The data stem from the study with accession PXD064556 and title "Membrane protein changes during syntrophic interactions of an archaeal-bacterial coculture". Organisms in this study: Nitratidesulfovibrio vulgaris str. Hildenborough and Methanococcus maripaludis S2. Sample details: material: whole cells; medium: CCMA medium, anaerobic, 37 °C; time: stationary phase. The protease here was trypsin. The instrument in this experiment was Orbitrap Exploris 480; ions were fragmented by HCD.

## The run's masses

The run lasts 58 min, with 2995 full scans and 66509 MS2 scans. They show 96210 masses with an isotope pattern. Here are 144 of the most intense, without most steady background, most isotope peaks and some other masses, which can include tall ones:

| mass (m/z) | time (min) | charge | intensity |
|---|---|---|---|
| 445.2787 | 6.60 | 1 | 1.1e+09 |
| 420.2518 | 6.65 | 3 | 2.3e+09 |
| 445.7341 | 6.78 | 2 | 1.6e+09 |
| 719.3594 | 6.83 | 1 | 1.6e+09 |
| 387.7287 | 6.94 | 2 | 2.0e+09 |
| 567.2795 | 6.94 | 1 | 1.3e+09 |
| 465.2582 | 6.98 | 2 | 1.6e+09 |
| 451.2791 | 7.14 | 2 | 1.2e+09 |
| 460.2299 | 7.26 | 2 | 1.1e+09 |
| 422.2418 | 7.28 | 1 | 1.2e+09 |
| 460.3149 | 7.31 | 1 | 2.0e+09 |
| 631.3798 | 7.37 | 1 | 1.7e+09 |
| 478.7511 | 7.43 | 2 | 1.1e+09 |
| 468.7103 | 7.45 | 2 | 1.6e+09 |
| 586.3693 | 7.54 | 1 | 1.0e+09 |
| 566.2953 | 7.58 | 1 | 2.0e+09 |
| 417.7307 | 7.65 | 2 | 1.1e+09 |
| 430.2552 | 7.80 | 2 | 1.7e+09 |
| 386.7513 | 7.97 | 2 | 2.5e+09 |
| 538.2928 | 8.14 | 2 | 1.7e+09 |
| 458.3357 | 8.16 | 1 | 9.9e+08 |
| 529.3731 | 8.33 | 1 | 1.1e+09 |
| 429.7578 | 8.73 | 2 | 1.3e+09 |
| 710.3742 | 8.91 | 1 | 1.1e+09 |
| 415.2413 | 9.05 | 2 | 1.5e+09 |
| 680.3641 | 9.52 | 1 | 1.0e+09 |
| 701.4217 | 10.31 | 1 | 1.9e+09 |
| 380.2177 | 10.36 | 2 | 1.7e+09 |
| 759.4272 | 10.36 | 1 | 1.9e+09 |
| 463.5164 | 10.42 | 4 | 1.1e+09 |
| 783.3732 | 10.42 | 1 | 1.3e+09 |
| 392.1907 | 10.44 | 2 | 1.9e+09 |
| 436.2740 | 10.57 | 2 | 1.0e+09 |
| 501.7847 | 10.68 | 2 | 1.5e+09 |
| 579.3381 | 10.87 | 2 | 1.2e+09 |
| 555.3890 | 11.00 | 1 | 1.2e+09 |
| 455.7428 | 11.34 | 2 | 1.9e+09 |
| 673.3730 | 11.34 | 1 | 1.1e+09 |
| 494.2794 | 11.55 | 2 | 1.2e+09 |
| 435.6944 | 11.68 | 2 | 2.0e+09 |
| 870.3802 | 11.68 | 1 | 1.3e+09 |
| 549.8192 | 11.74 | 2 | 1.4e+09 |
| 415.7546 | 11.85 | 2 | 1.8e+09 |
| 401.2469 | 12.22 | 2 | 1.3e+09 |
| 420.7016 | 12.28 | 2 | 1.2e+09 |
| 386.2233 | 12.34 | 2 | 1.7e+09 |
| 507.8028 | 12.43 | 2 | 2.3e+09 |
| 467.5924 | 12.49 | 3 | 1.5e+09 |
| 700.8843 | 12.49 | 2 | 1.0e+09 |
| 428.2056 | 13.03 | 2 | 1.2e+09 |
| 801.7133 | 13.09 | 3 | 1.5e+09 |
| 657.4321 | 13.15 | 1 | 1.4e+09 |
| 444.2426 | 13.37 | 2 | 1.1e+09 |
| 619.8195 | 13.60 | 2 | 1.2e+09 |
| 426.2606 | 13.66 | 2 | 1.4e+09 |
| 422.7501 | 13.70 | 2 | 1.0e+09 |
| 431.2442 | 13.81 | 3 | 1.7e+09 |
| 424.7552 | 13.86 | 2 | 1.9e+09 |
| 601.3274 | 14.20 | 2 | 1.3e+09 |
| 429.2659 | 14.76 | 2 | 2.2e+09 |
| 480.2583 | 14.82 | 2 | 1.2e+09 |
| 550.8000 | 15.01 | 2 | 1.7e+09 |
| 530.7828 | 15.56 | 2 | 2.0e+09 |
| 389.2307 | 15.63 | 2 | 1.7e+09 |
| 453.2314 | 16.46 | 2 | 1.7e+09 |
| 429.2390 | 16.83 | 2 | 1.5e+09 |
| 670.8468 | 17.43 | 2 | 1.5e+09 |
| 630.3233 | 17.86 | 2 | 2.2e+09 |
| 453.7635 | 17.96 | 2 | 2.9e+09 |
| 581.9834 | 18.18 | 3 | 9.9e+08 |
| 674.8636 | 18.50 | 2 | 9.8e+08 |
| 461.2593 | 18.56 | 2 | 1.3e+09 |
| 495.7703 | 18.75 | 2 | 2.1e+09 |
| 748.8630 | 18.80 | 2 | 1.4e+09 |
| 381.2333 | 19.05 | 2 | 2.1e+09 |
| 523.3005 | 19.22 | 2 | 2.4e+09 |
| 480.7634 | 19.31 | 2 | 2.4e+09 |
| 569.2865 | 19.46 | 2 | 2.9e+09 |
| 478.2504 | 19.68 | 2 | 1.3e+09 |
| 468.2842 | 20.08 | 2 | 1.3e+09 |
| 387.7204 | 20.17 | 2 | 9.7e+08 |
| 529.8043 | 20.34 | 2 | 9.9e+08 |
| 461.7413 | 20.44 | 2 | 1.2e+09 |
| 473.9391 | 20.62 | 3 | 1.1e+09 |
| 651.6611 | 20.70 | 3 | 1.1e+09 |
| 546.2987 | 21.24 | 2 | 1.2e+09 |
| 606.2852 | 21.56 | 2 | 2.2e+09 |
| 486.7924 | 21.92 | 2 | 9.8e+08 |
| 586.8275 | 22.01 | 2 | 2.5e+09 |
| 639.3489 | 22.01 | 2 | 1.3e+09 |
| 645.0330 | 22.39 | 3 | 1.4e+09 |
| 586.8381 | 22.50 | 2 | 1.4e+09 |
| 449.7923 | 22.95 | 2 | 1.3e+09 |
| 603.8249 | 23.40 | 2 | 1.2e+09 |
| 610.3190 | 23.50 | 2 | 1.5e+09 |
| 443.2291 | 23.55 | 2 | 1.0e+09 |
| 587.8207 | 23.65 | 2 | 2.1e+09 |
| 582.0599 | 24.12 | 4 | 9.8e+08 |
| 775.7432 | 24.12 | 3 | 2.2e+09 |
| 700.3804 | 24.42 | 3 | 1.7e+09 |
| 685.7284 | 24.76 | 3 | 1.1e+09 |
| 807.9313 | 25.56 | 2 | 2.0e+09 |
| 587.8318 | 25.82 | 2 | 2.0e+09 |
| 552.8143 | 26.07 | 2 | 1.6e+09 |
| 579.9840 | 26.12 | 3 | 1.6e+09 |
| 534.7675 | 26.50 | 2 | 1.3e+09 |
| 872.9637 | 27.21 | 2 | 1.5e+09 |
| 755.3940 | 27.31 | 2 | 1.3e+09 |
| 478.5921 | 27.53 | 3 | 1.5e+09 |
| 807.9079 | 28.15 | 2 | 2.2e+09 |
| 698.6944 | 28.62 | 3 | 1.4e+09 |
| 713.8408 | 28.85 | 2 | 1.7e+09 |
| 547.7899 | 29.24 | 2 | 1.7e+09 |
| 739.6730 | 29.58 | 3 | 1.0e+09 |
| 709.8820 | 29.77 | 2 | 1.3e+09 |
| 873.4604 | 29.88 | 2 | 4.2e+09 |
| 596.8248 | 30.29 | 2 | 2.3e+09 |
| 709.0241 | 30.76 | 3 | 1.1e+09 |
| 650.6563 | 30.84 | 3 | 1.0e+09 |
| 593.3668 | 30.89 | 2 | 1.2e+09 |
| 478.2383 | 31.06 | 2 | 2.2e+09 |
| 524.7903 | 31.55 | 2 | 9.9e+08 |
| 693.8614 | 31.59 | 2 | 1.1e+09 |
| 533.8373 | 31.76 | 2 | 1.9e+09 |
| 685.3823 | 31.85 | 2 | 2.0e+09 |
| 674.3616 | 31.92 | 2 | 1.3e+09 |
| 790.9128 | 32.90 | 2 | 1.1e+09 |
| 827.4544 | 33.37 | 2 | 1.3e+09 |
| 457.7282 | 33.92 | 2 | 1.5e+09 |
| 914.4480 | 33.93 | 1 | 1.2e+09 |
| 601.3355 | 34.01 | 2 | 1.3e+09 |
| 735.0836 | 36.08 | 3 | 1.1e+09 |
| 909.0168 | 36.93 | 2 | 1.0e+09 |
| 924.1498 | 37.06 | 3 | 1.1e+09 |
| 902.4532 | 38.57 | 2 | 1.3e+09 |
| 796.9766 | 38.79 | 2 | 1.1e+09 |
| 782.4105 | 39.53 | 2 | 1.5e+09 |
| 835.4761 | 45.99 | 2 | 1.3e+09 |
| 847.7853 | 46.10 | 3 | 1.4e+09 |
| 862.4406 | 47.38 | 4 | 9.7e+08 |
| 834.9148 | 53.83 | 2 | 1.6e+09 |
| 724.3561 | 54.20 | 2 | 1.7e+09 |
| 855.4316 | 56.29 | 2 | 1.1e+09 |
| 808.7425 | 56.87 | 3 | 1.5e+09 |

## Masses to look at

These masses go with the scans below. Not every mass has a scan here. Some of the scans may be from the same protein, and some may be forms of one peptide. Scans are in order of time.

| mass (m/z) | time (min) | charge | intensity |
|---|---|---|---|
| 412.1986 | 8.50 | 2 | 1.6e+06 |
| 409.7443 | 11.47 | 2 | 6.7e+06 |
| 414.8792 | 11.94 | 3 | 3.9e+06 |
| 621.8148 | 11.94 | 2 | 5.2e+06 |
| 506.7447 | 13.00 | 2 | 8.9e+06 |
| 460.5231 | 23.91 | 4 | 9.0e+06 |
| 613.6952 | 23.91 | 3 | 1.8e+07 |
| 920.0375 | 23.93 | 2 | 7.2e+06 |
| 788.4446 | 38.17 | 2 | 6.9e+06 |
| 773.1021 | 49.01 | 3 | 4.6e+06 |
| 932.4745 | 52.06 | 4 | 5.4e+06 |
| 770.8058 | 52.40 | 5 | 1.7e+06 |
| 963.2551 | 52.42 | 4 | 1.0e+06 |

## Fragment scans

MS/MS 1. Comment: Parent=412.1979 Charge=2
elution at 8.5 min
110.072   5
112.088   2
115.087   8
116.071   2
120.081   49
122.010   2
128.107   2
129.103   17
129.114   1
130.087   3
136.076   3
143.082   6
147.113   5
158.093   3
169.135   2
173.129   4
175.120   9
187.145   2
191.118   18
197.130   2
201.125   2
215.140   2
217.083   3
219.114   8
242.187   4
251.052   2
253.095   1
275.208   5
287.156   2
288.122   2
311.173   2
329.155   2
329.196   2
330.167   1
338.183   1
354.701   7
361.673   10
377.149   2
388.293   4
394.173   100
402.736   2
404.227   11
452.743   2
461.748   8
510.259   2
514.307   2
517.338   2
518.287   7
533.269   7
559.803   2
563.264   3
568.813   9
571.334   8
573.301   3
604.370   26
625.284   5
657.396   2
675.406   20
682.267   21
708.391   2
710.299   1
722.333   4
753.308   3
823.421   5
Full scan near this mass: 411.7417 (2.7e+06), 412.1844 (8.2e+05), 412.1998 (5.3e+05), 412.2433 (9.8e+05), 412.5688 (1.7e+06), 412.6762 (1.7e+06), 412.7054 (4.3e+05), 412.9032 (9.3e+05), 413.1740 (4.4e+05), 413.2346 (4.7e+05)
Interpreted peaks: y1 147.113 | y4 510.259 | y5 625.284 | y6 722.333 | y6^2+ 361.673 | y1-H2O 129.103 | y1-NH3 130.087 | imm Y 136.076
Possible peptides:
  TPDEAYK	highly likely, 90%
Protein: Sulfopyruvate decarboxylase subunit alpha (comD, Q6M060, Methanococcus maripaludis)
Likely also present: VTLVDHGGKPGR (3+), giving y1 175.120 | b2 201.125 | y3 329.196 | y5 514.307 | y6 571.334 | y7 708.391 | y8 823.421

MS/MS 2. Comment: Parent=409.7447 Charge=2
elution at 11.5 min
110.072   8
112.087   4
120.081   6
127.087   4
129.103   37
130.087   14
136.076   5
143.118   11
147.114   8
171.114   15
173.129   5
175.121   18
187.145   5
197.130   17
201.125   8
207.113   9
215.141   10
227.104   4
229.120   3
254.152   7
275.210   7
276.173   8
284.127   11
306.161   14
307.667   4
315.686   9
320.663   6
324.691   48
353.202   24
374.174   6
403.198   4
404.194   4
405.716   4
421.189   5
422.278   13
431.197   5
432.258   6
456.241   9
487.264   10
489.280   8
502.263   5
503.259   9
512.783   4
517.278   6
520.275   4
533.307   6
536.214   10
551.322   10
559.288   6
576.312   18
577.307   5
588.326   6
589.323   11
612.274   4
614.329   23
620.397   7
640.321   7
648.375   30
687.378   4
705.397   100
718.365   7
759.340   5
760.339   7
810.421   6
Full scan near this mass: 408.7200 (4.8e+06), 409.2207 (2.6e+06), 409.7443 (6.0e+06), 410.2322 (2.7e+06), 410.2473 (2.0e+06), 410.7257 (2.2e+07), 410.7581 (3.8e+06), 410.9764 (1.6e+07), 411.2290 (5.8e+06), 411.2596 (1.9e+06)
Interpreted peaks: y1 147.114 | y2 275.210 | y3 422.278 | y4 551.322 | y5 648.375 | y5^2+ 324.691 | y6 705.397 | y6^2+ 353.202 | b2 171.114 | y1-H2O 129.103 | y1-NH3 130.087 | y4-H2O 533.307 | y5-H2O^2+ 315.686 | a2 143.118 | internal PE 227.104 | internal FK 276.173 | internal GPE 284.127 | internal PEF 374.174 | internal GPEF 431.197 | imm F 120.081
Possible peptides:
  IGPEFKK	almost certain, 98%
Protein: Valine--tRNA ligase (valS, Q6LZP0, Methanococcus maripaludis)

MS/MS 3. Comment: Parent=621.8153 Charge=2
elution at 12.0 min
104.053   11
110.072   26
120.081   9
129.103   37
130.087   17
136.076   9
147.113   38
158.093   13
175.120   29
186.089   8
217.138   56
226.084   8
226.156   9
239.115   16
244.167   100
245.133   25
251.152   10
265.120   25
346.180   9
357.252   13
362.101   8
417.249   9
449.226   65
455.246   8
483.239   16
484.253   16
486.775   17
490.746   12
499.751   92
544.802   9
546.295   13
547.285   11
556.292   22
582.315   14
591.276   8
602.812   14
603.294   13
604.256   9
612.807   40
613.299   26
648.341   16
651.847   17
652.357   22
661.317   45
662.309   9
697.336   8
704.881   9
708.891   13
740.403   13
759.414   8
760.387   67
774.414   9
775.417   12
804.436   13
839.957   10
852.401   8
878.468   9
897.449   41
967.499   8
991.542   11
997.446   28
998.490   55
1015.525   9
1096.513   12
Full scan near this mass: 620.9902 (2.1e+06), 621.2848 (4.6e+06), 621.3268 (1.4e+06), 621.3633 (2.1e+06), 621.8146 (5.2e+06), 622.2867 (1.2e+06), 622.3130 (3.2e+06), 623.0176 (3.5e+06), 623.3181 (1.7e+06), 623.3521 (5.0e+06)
Interpreted peaks: y1 147.113 | y4 417.249 | y5 546.295 | y6 661.317 | y7 760.387 | y8 897.449 | y8^2+ 449.226 | y9 998.490 | y9^2+ 499.751 | y10^2+ 556.292 | b2 245.133 | b3 346.180 | b4 483.239 | b6 697.336 | b9 997.446 | b10 1096.513 | y1-H2O 129.103 | y1-NH3 130.087 | y9-H2O^2+ 490.746 | y10-H2O^2+ 547.285 | a2 217.138 | a4 455.246 | precursor-H2O^2+ 612.807 | precursor-NH3^2+ 613.299 | internal TH 239.115 | imm M 104.053 | imm H 110.072
Possible peptides:
  MLTHVDENGVK	almost certain, 99%
Protein: Probable cyclic pyranopterin monophosphate synthase (moaC, A0A7J9NN98, Methanococcus maripaludis)

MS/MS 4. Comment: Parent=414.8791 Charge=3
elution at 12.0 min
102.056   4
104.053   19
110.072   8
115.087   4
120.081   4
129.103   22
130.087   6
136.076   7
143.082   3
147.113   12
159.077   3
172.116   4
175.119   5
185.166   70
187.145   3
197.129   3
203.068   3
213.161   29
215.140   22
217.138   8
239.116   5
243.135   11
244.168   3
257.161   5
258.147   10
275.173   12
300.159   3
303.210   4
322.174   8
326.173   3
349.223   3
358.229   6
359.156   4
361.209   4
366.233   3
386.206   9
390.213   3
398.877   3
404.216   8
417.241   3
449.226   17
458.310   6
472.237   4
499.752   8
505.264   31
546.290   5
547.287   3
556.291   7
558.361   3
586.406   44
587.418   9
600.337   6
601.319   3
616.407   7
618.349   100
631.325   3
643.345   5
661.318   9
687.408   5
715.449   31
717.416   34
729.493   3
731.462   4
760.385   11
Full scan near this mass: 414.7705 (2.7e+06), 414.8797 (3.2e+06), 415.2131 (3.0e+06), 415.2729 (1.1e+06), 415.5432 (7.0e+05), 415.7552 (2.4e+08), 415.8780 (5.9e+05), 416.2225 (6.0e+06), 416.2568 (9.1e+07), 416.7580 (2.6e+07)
The same neutral mass as scan 3, in a different charge state and at about the same time. Shared peaks include scan 3's y1, y5, y6, y7, y8^2+, y9^2+ and y10^2+.
Interpreted peaks: y1 147.113 | y5 546.290 | y6 661.318 | y7 760.385 | y8^2+ 449.226 | y9^2+ 499.752 | y10^2+ 556.291 | y1-H2O 129.103 | y1-NH3 130.087 | y10-H2O^2+ 547.287 | a2 217.138 | imm E 102.056 | imm M 104.053 | imm H 110.072
Possible peptides:
  MLTHVDENGVK	almost certain, 99%
Protein: Probable cyclic pyranopterin monophosphate synthase (moaC, A0A7J9NN98, Methanococcus maripaludis)
Likely also present: IVITEQK (2+), giving b2 213.161 | y2 275.173 | y3 404.216 | y4 505.264 | y5 618.349 | y6 717.416

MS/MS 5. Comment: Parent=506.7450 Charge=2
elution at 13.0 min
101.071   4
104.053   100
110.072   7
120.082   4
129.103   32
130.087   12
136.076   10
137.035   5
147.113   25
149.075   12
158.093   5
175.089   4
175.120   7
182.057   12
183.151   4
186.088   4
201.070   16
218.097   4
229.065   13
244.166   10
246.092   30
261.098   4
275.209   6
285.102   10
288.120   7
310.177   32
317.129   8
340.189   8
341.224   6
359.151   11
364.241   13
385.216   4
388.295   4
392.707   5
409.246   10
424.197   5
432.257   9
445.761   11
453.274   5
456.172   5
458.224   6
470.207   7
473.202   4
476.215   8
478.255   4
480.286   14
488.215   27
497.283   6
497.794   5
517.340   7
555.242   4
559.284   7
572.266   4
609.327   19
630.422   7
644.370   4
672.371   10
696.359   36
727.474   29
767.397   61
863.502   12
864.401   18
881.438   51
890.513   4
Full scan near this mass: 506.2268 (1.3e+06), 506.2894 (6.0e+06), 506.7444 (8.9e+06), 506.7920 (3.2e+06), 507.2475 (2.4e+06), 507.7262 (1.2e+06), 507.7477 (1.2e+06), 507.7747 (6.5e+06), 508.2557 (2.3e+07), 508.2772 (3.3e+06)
Interpreted peaks: y1 147.113 | y2 310.177 | y3 409.246 | y4 480.286 | y5 609.327 | y6 696.359 | y7 767.397 | y8 881.438 | b2 246.092 | b3 317.129 | y1-H2O 129.103 | y1-NH3 130.087 | b2-NH3 229.065 | a2 218.097 | internal NA-CO 158.093 | internal NA 186.088 | internal ASE 288.120 | imm M 104.053 | imm Y 136.076
Possible peptides:
  MNASEAVYK	almost certain, 99%
Protein: Sulfopyruvate decarboxylase subunit alpha (comD, Q6M060, Methanococcus maripaludis)
Likely also present: M[Oxidation]HPIEIKK (2+), giving y2 275.209 | b2 285.102 | y3 388.295 | y4 517.340 | y5 630.422 | y6 727.474

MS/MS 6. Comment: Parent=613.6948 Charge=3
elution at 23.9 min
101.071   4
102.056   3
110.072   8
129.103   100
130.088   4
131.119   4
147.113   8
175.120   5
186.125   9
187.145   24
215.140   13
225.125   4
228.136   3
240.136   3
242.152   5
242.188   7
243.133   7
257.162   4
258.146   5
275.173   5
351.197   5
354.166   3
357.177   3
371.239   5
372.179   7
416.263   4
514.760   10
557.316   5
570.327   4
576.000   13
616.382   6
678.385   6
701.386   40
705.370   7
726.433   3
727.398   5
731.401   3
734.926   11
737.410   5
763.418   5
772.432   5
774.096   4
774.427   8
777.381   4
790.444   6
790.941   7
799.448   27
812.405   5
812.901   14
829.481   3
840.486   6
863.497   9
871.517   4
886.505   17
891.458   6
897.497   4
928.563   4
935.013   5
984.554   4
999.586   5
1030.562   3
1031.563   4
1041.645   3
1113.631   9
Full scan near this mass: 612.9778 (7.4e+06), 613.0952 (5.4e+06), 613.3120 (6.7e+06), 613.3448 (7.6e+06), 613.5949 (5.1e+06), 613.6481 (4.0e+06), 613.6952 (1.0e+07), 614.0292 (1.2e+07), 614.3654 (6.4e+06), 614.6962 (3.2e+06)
Interpreted peaks: y1 147.113 | y2 275.173 | y6 701.386 | y6^2+ 351.197 | y7 829.481 | y8 886.505 | y9 999.586 | y10 1113.631 | y10^2+ 557.316 | y12^2+ 678.385 | y13^2+ 734.926 | y14^2+ 799.448 | y15^2+ 863.497 | y15^3+ 576.000 | b2 242.188 | b7 840.486 | y1-H2O 129.103 | y1-NH3 130.088 | y2-H2O 257.162 | y2-NH3 258.146 | y14-H2O^2+ 790.444 | y14-NH3^2+ 790.941 | internal ELE-H2O 354.166 | internal EIN 357.177 | internal ELE 372.179 | imm Q 101.071 | imm E 102.056
Possible peptides:
  IKELEINLGKPSLEQK	almost certain, 99%
Protein: Valine--tRNA ligase (valS, Q6LZP0, Methanococcus maripaludis)

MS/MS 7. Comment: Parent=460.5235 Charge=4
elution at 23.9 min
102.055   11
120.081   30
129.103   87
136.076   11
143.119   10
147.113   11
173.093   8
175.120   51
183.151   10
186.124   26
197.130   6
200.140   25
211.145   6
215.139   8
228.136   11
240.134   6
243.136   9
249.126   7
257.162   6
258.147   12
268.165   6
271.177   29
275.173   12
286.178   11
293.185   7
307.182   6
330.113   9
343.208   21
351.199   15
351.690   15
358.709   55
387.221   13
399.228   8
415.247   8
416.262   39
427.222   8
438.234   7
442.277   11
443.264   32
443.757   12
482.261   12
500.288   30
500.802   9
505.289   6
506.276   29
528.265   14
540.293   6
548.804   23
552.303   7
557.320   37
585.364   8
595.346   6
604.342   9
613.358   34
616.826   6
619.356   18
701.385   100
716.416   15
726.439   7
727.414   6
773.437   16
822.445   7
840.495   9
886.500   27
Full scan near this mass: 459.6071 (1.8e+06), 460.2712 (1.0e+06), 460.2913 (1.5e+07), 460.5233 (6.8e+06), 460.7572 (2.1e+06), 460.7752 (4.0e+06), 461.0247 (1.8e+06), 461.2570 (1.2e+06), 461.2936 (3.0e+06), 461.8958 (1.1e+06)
The same neutral mass as scan 6, at another charge and at about the same time. Shared peaks include scan 6's b7, y1, y2, y6, y6^2+, y8 and y10^2+.
Interpreted peaks: y1 147.113 | y2 275.173 | y6 701.385 | y6^2+ 351.199 | y7^2+ 415.247 | y8 886.500 | y8^2+ 443.757 | y9^2+ 500.288 | y10^2+ 557.320 | b5 613.358 | b5^2+ 307.182 | b6 726.439 | b7 840.495 | y1-H2O 129.103 | y2-H2O 257.162 | y2-NH3 258.147 | y10-NH3^2+ 548.804 | b5-H2O 595.346 | a5 585.364 | internal PSLE 427.222 | imm E 102.055
Possible peptides:
  IKELEINLGKPSLEQK	almost certain, 98%
Protein: Valine--tRNA ligase (valS, Q6LZP0, Methanococcus maripaludis)

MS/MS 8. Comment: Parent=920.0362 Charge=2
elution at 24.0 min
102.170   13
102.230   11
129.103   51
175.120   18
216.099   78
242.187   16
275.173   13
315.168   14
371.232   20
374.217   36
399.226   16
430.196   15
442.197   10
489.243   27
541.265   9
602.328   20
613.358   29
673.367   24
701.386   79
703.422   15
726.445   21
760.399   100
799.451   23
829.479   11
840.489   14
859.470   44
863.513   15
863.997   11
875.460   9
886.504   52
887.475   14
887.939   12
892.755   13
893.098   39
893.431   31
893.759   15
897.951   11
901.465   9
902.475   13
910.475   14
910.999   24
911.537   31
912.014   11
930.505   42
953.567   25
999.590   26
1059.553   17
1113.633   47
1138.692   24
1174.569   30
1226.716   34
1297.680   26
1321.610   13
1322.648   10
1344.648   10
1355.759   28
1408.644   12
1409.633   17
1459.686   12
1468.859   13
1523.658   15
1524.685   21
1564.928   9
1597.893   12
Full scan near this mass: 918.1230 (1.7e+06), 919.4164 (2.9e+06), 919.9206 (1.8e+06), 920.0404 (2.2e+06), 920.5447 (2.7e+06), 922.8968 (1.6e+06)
The same neutral mass as scan 6, in a different charge state and at about the same time. The peaks in common include that scan's b7, y2, y6, y7, y8, y9, y10 and y14^2+.
Interpreted peaks: y2 275.173 | y6 701.386 | y7 829.479 | y8 886.504 | y9 999.590 | y10 1113.633 | y11 1226.716 | y12 1355.759 | y13 1468.859 | y14 1597.893 | y14^2+ 799.451 | b2 242.187 | b3 371.232 | b5 613.358 | b6 726.445 | b7 840.489 | b8 953.567 | b10 1138.692 | y1-H2O 129.103
Possible peptides:
  IKELEINLGKPSLEQK	almost certain, 99%
Protein: Valine--tRNA ligase (valS, Q6LZP0, Methanococcus maripaludis)

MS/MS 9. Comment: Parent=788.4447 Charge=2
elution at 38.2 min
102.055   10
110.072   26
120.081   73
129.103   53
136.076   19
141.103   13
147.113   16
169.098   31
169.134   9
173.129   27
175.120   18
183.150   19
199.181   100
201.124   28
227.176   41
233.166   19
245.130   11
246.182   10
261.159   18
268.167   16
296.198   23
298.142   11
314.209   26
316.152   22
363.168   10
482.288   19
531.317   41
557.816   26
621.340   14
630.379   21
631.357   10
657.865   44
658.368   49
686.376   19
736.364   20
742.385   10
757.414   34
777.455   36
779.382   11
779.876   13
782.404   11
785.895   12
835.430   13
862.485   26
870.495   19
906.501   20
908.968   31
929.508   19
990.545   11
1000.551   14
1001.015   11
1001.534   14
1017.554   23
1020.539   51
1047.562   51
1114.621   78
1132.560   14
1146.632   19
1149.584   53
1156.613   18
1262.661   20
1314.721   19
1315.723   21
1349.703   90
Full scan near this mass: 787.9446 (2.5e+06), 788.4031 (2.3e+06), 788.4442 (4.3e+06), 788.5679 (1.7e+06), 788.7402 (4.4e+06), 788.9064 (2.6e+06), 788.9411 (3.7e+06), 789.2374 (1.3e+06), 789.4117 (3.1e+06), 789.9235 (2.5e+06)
Interpreted peaks: y1 147.113 | y2 246.182 | y5 531.317 | y6 630.379 | y7 777.455 | y8 906.501 | y9 1020.539 | y10 1149.584 | y11 1262.661 | y12 1349.703 | b2 227.176 | b3 314.209 | y1-H2O 129.103 | y10-NH3 1132.560 | b3-H2O 296.198 | b7-NH3 782.404 | a2 199.181 | imm E 102.055 | imm F 120.081
Possible peptides:
  LISLENEFVGEVVK	almost certain, 99%
Protein: Valine--tRNA ligase (valS, Q6LZP0, Methanococcus maripaludis)

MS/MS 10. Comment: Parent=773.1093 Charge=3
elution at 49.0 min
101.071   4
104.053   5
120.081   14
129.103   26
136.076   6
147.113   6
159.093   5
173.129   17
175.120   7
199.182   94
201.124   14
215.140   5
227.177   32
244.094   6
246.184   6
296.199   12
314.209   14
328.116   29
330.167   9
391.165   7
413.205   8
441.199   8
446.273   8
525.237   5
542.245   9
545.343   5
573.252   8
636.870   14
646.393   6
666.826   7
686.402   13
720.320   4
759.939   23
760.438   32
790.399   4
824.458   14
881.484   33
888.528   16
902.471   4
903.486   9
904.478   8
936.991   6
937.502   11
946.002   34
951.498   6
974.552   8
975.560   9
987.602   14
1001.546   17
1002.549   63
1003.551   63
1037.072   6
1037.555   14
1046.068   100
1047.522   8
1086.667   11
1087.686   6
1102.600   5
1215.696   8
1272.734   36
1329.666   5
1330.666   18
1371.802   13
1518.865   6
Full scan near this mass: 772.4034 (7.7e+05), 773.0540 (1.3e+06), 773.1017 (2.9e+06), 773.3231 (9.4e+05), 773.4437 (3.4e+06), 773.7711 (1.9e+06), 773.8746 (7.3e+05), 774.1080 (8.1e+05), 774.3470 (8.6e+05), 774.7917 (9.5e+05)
Compared with scan 9, the neutral mass is about 741.43 Da heavier. Recurring here: scan 9's b2 and b3. Shifted by that mass: scan 9's y1 to 888.528 (y8 here), y2 to 987.602 (y9 here), y5 to 1272.734 (y12 here), y6 to 1371.802 (y13 here), y7 to 1518.865 (y14 here).
Interpreted peaks: y1 175.120 | y4 446.273 | y5 545.343 | y6 646.393 | y7 760.438 | y8 888.528 | y9 987.602 | y10 1086.667 | y11 1215.696 | y12 1272.734 | y12^2+ 636.870 | y13 1371.802 | y13^2+ 686.402 | y14 1518.865 | y14^2+ 759.939 | y15^2+ 824.458 | y16^2+ 881.484 | y17^2+ 946.002 | y18^2+ 1002.549 | y19^2+ 1046.068 | y20^2+ 1102.600 | b2 227.177 | b3 314.209 | y17-H2O^2+ 936.991 | y17-NH3^2+ 937.502 | y19-H2O^2+ 1037.072 | y19-NH3^2+ 1037.555 | b3-H2O 296.199 | a2 199.182 | internal IS-CO 173.129 | internal IS 201.124 | internal EN 244.094 | internal SLE 330.167 | internal NEF 391.165 | imm F 120.081
Possible peptides:
  LISLENEFVGEVVKNTVASIR	highly likely, 90%
Protein: Valine--tRNA ligase (valS, Q6LZP0, Methanococcus maripaludis)

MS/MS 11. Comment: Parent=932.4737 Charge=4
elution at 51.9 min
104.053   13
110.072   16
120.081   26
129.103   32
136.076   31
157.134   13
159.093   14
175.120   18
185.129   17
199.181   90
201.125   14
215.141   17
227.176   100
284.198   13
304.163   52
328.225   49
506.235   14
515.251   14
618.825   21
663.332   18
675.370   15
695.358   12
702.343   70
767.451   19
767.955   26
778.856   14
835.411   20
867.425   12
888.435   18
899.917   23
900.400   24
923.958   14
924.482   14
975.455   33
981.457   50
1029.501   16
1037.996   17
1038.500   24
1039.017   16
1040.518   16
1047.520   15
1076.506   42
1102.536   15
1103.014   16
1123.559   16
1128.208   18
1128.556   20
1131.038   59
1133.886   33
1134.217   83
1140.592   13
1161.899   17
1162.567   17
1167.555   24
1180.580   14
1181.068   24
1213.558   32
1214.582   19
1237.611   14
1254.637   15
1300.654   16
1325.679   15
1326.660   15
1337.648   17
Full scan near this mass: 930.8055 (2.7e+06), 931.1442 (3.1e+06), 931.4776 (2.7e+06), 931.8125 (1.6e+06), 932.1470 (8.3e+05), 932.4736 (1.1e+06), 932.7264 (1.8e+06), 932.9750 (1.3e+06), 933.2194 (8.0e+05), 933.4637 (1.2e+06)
Interpreted peaks: y1 175.120 | y2 304.163 | y6 702.343 | y7 888.435 | y8 975.455 | y9 1076.506 | y10 1213.558 | y11 1326.660 | y13^2+ 778.856 | y14^2+ 835.411 | y15^2+ 899.917 | y16^2+ 981.457 | y17^2+ 1037.996 | y19^2+ 1131.038 | y29^3+ 1133.886 | y30^3+ 1167.555 | b2 227.176 | b3 328.225 | b11 1254.637 | b11-H2O^2+ 618.825 | b12-H2O^2+ 675.370 | a2 199.181 | internal LT 215.141 | internal PHFAEI 695.358 | imm H 110.072 | imm F 120.081 | imm Y 136.076 | imm W 159.093 | y17^2+ isotope 1038.500 | y29^3+ isotope 1134.217
Possible peptides:
  LLTPFTPHFAEIVGEIYEIDDLHTSWPVSDER	almost certain, 99%
Protein: Valine--tRNA ligase (valS, Q6LZP0, Methanococcus maripaludis)

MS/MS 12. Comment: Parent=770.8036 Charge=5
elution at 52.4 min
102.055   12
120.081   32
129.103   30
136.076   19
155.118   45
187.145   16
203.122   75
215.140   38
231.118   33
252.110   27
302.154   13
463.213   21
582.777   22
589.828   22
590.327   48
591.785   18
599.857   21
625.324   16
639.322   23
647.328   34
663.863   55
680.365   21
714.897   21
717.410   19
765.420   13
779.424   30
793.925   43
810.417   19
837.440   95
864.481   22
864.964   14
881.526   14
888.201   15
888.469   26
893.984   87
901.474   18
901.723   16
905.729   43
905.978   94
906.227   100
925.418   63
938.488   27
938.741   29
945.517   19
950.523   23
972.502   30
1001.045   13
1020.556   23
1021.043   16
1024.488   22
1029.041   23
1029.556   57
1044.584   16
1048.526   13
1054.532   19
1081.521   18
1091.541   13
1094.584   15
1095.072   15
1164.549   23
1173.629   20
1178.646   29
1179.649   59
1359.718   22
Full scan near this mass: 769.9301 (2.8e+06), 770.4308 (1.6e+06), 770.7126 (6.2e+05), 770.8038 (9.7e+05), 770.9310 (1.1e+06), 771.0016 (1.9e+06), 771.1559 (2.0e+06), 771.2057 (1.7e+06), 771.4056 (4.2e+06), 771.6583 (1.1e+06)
Interpreted peaks: y7 881.526 | y10^2+ 599.857 | y12^2+ 714.897 | y13^2+ 779.424 | y15^2+ 864.481 | y17^2+ 972.502 | y18^2+ 1029.041 | y19^2+ 1094.584 | b2 231.118 | b3 302.154 | y1-H2O 129.103 | y18-NH3^2+ 1020.556 | b20-H2O^2+ 1081.521 | a2 203.122 | imm E 102.055 | imm F 120.081
Possible peptides:
  VMAFIKEADADTIEKMLSEGIETEFGILNKEHIK	highly likely, 90%
Protein: Valine--tRNA ligase (valS, Q6LZP0, Methanococcus maripaludis)
Likely also present: NHPLNAYDVGTLLSGGIWEVEVWEKVR (4+), giving b2 252.110 | b6 647.328 | y5 717.410 | b8 925.418 | y7 945.517 | b9 1024.488 | y9 1173.629 | y10 1359.718

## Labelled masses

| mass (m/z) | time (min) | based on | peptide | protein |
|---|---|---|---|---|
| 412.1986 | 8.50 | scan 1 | TPDEAYK | comD |
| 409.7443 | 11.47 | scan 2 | IGPEFKK | valS |
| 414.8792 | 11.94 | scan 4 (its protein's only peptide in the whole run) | MLTHVDENGVK | moaC (rests on one peptide) |
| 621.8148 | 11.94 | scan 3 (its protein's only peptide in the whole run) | MLTHVDENGVK | moaC (rests on one peptide) |
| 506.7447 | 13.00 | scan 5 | MNASEAVYK | comD |
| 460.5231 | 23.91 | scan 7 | IKELEINLGKPSLEQK | valS |
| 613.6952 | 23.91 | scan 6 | IKELEINLGKPSLEQK | valS |
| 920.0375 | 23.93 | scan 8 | IKELEINLGKPSLEQK | valS |
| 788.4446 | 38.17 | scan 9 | LISLENEFVGEVVK | valS |
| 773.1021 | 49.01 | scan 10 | LISLENEFVGEVVKNTVASIR | valS |
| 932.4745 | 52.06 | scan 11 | LLTPFTPHFAEIVGEIYEIDDLHTSWPVSDER | valS |
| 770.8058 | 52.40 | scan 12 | VMAFIKEADADTIEKMLSEGIETEFGILNKEHIK | valS |
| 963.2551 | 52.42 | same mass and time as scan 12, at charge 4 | VMAFIKEADADTIEKMLSEGIETEFGILNKEHIK | valS |

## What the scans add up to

- Scans 1 and 5: 2 peptides of Sulfopyruvate decarboxylase subunit alpha (comD, Q6M060, Methanococcus maripaludis). These scans cover residues 1-9 and 132-138 of its 167 residues.
- Scans 2, 6, 7, 8, 9, 10, 11 and 12: 6 peptides of Valine--tRNA ligase (valS, Q6LZP0, Methanococcus maripaludis). These scans cover residues 692-744, 787-802, 813-819 and 824-857 of its 886 residues.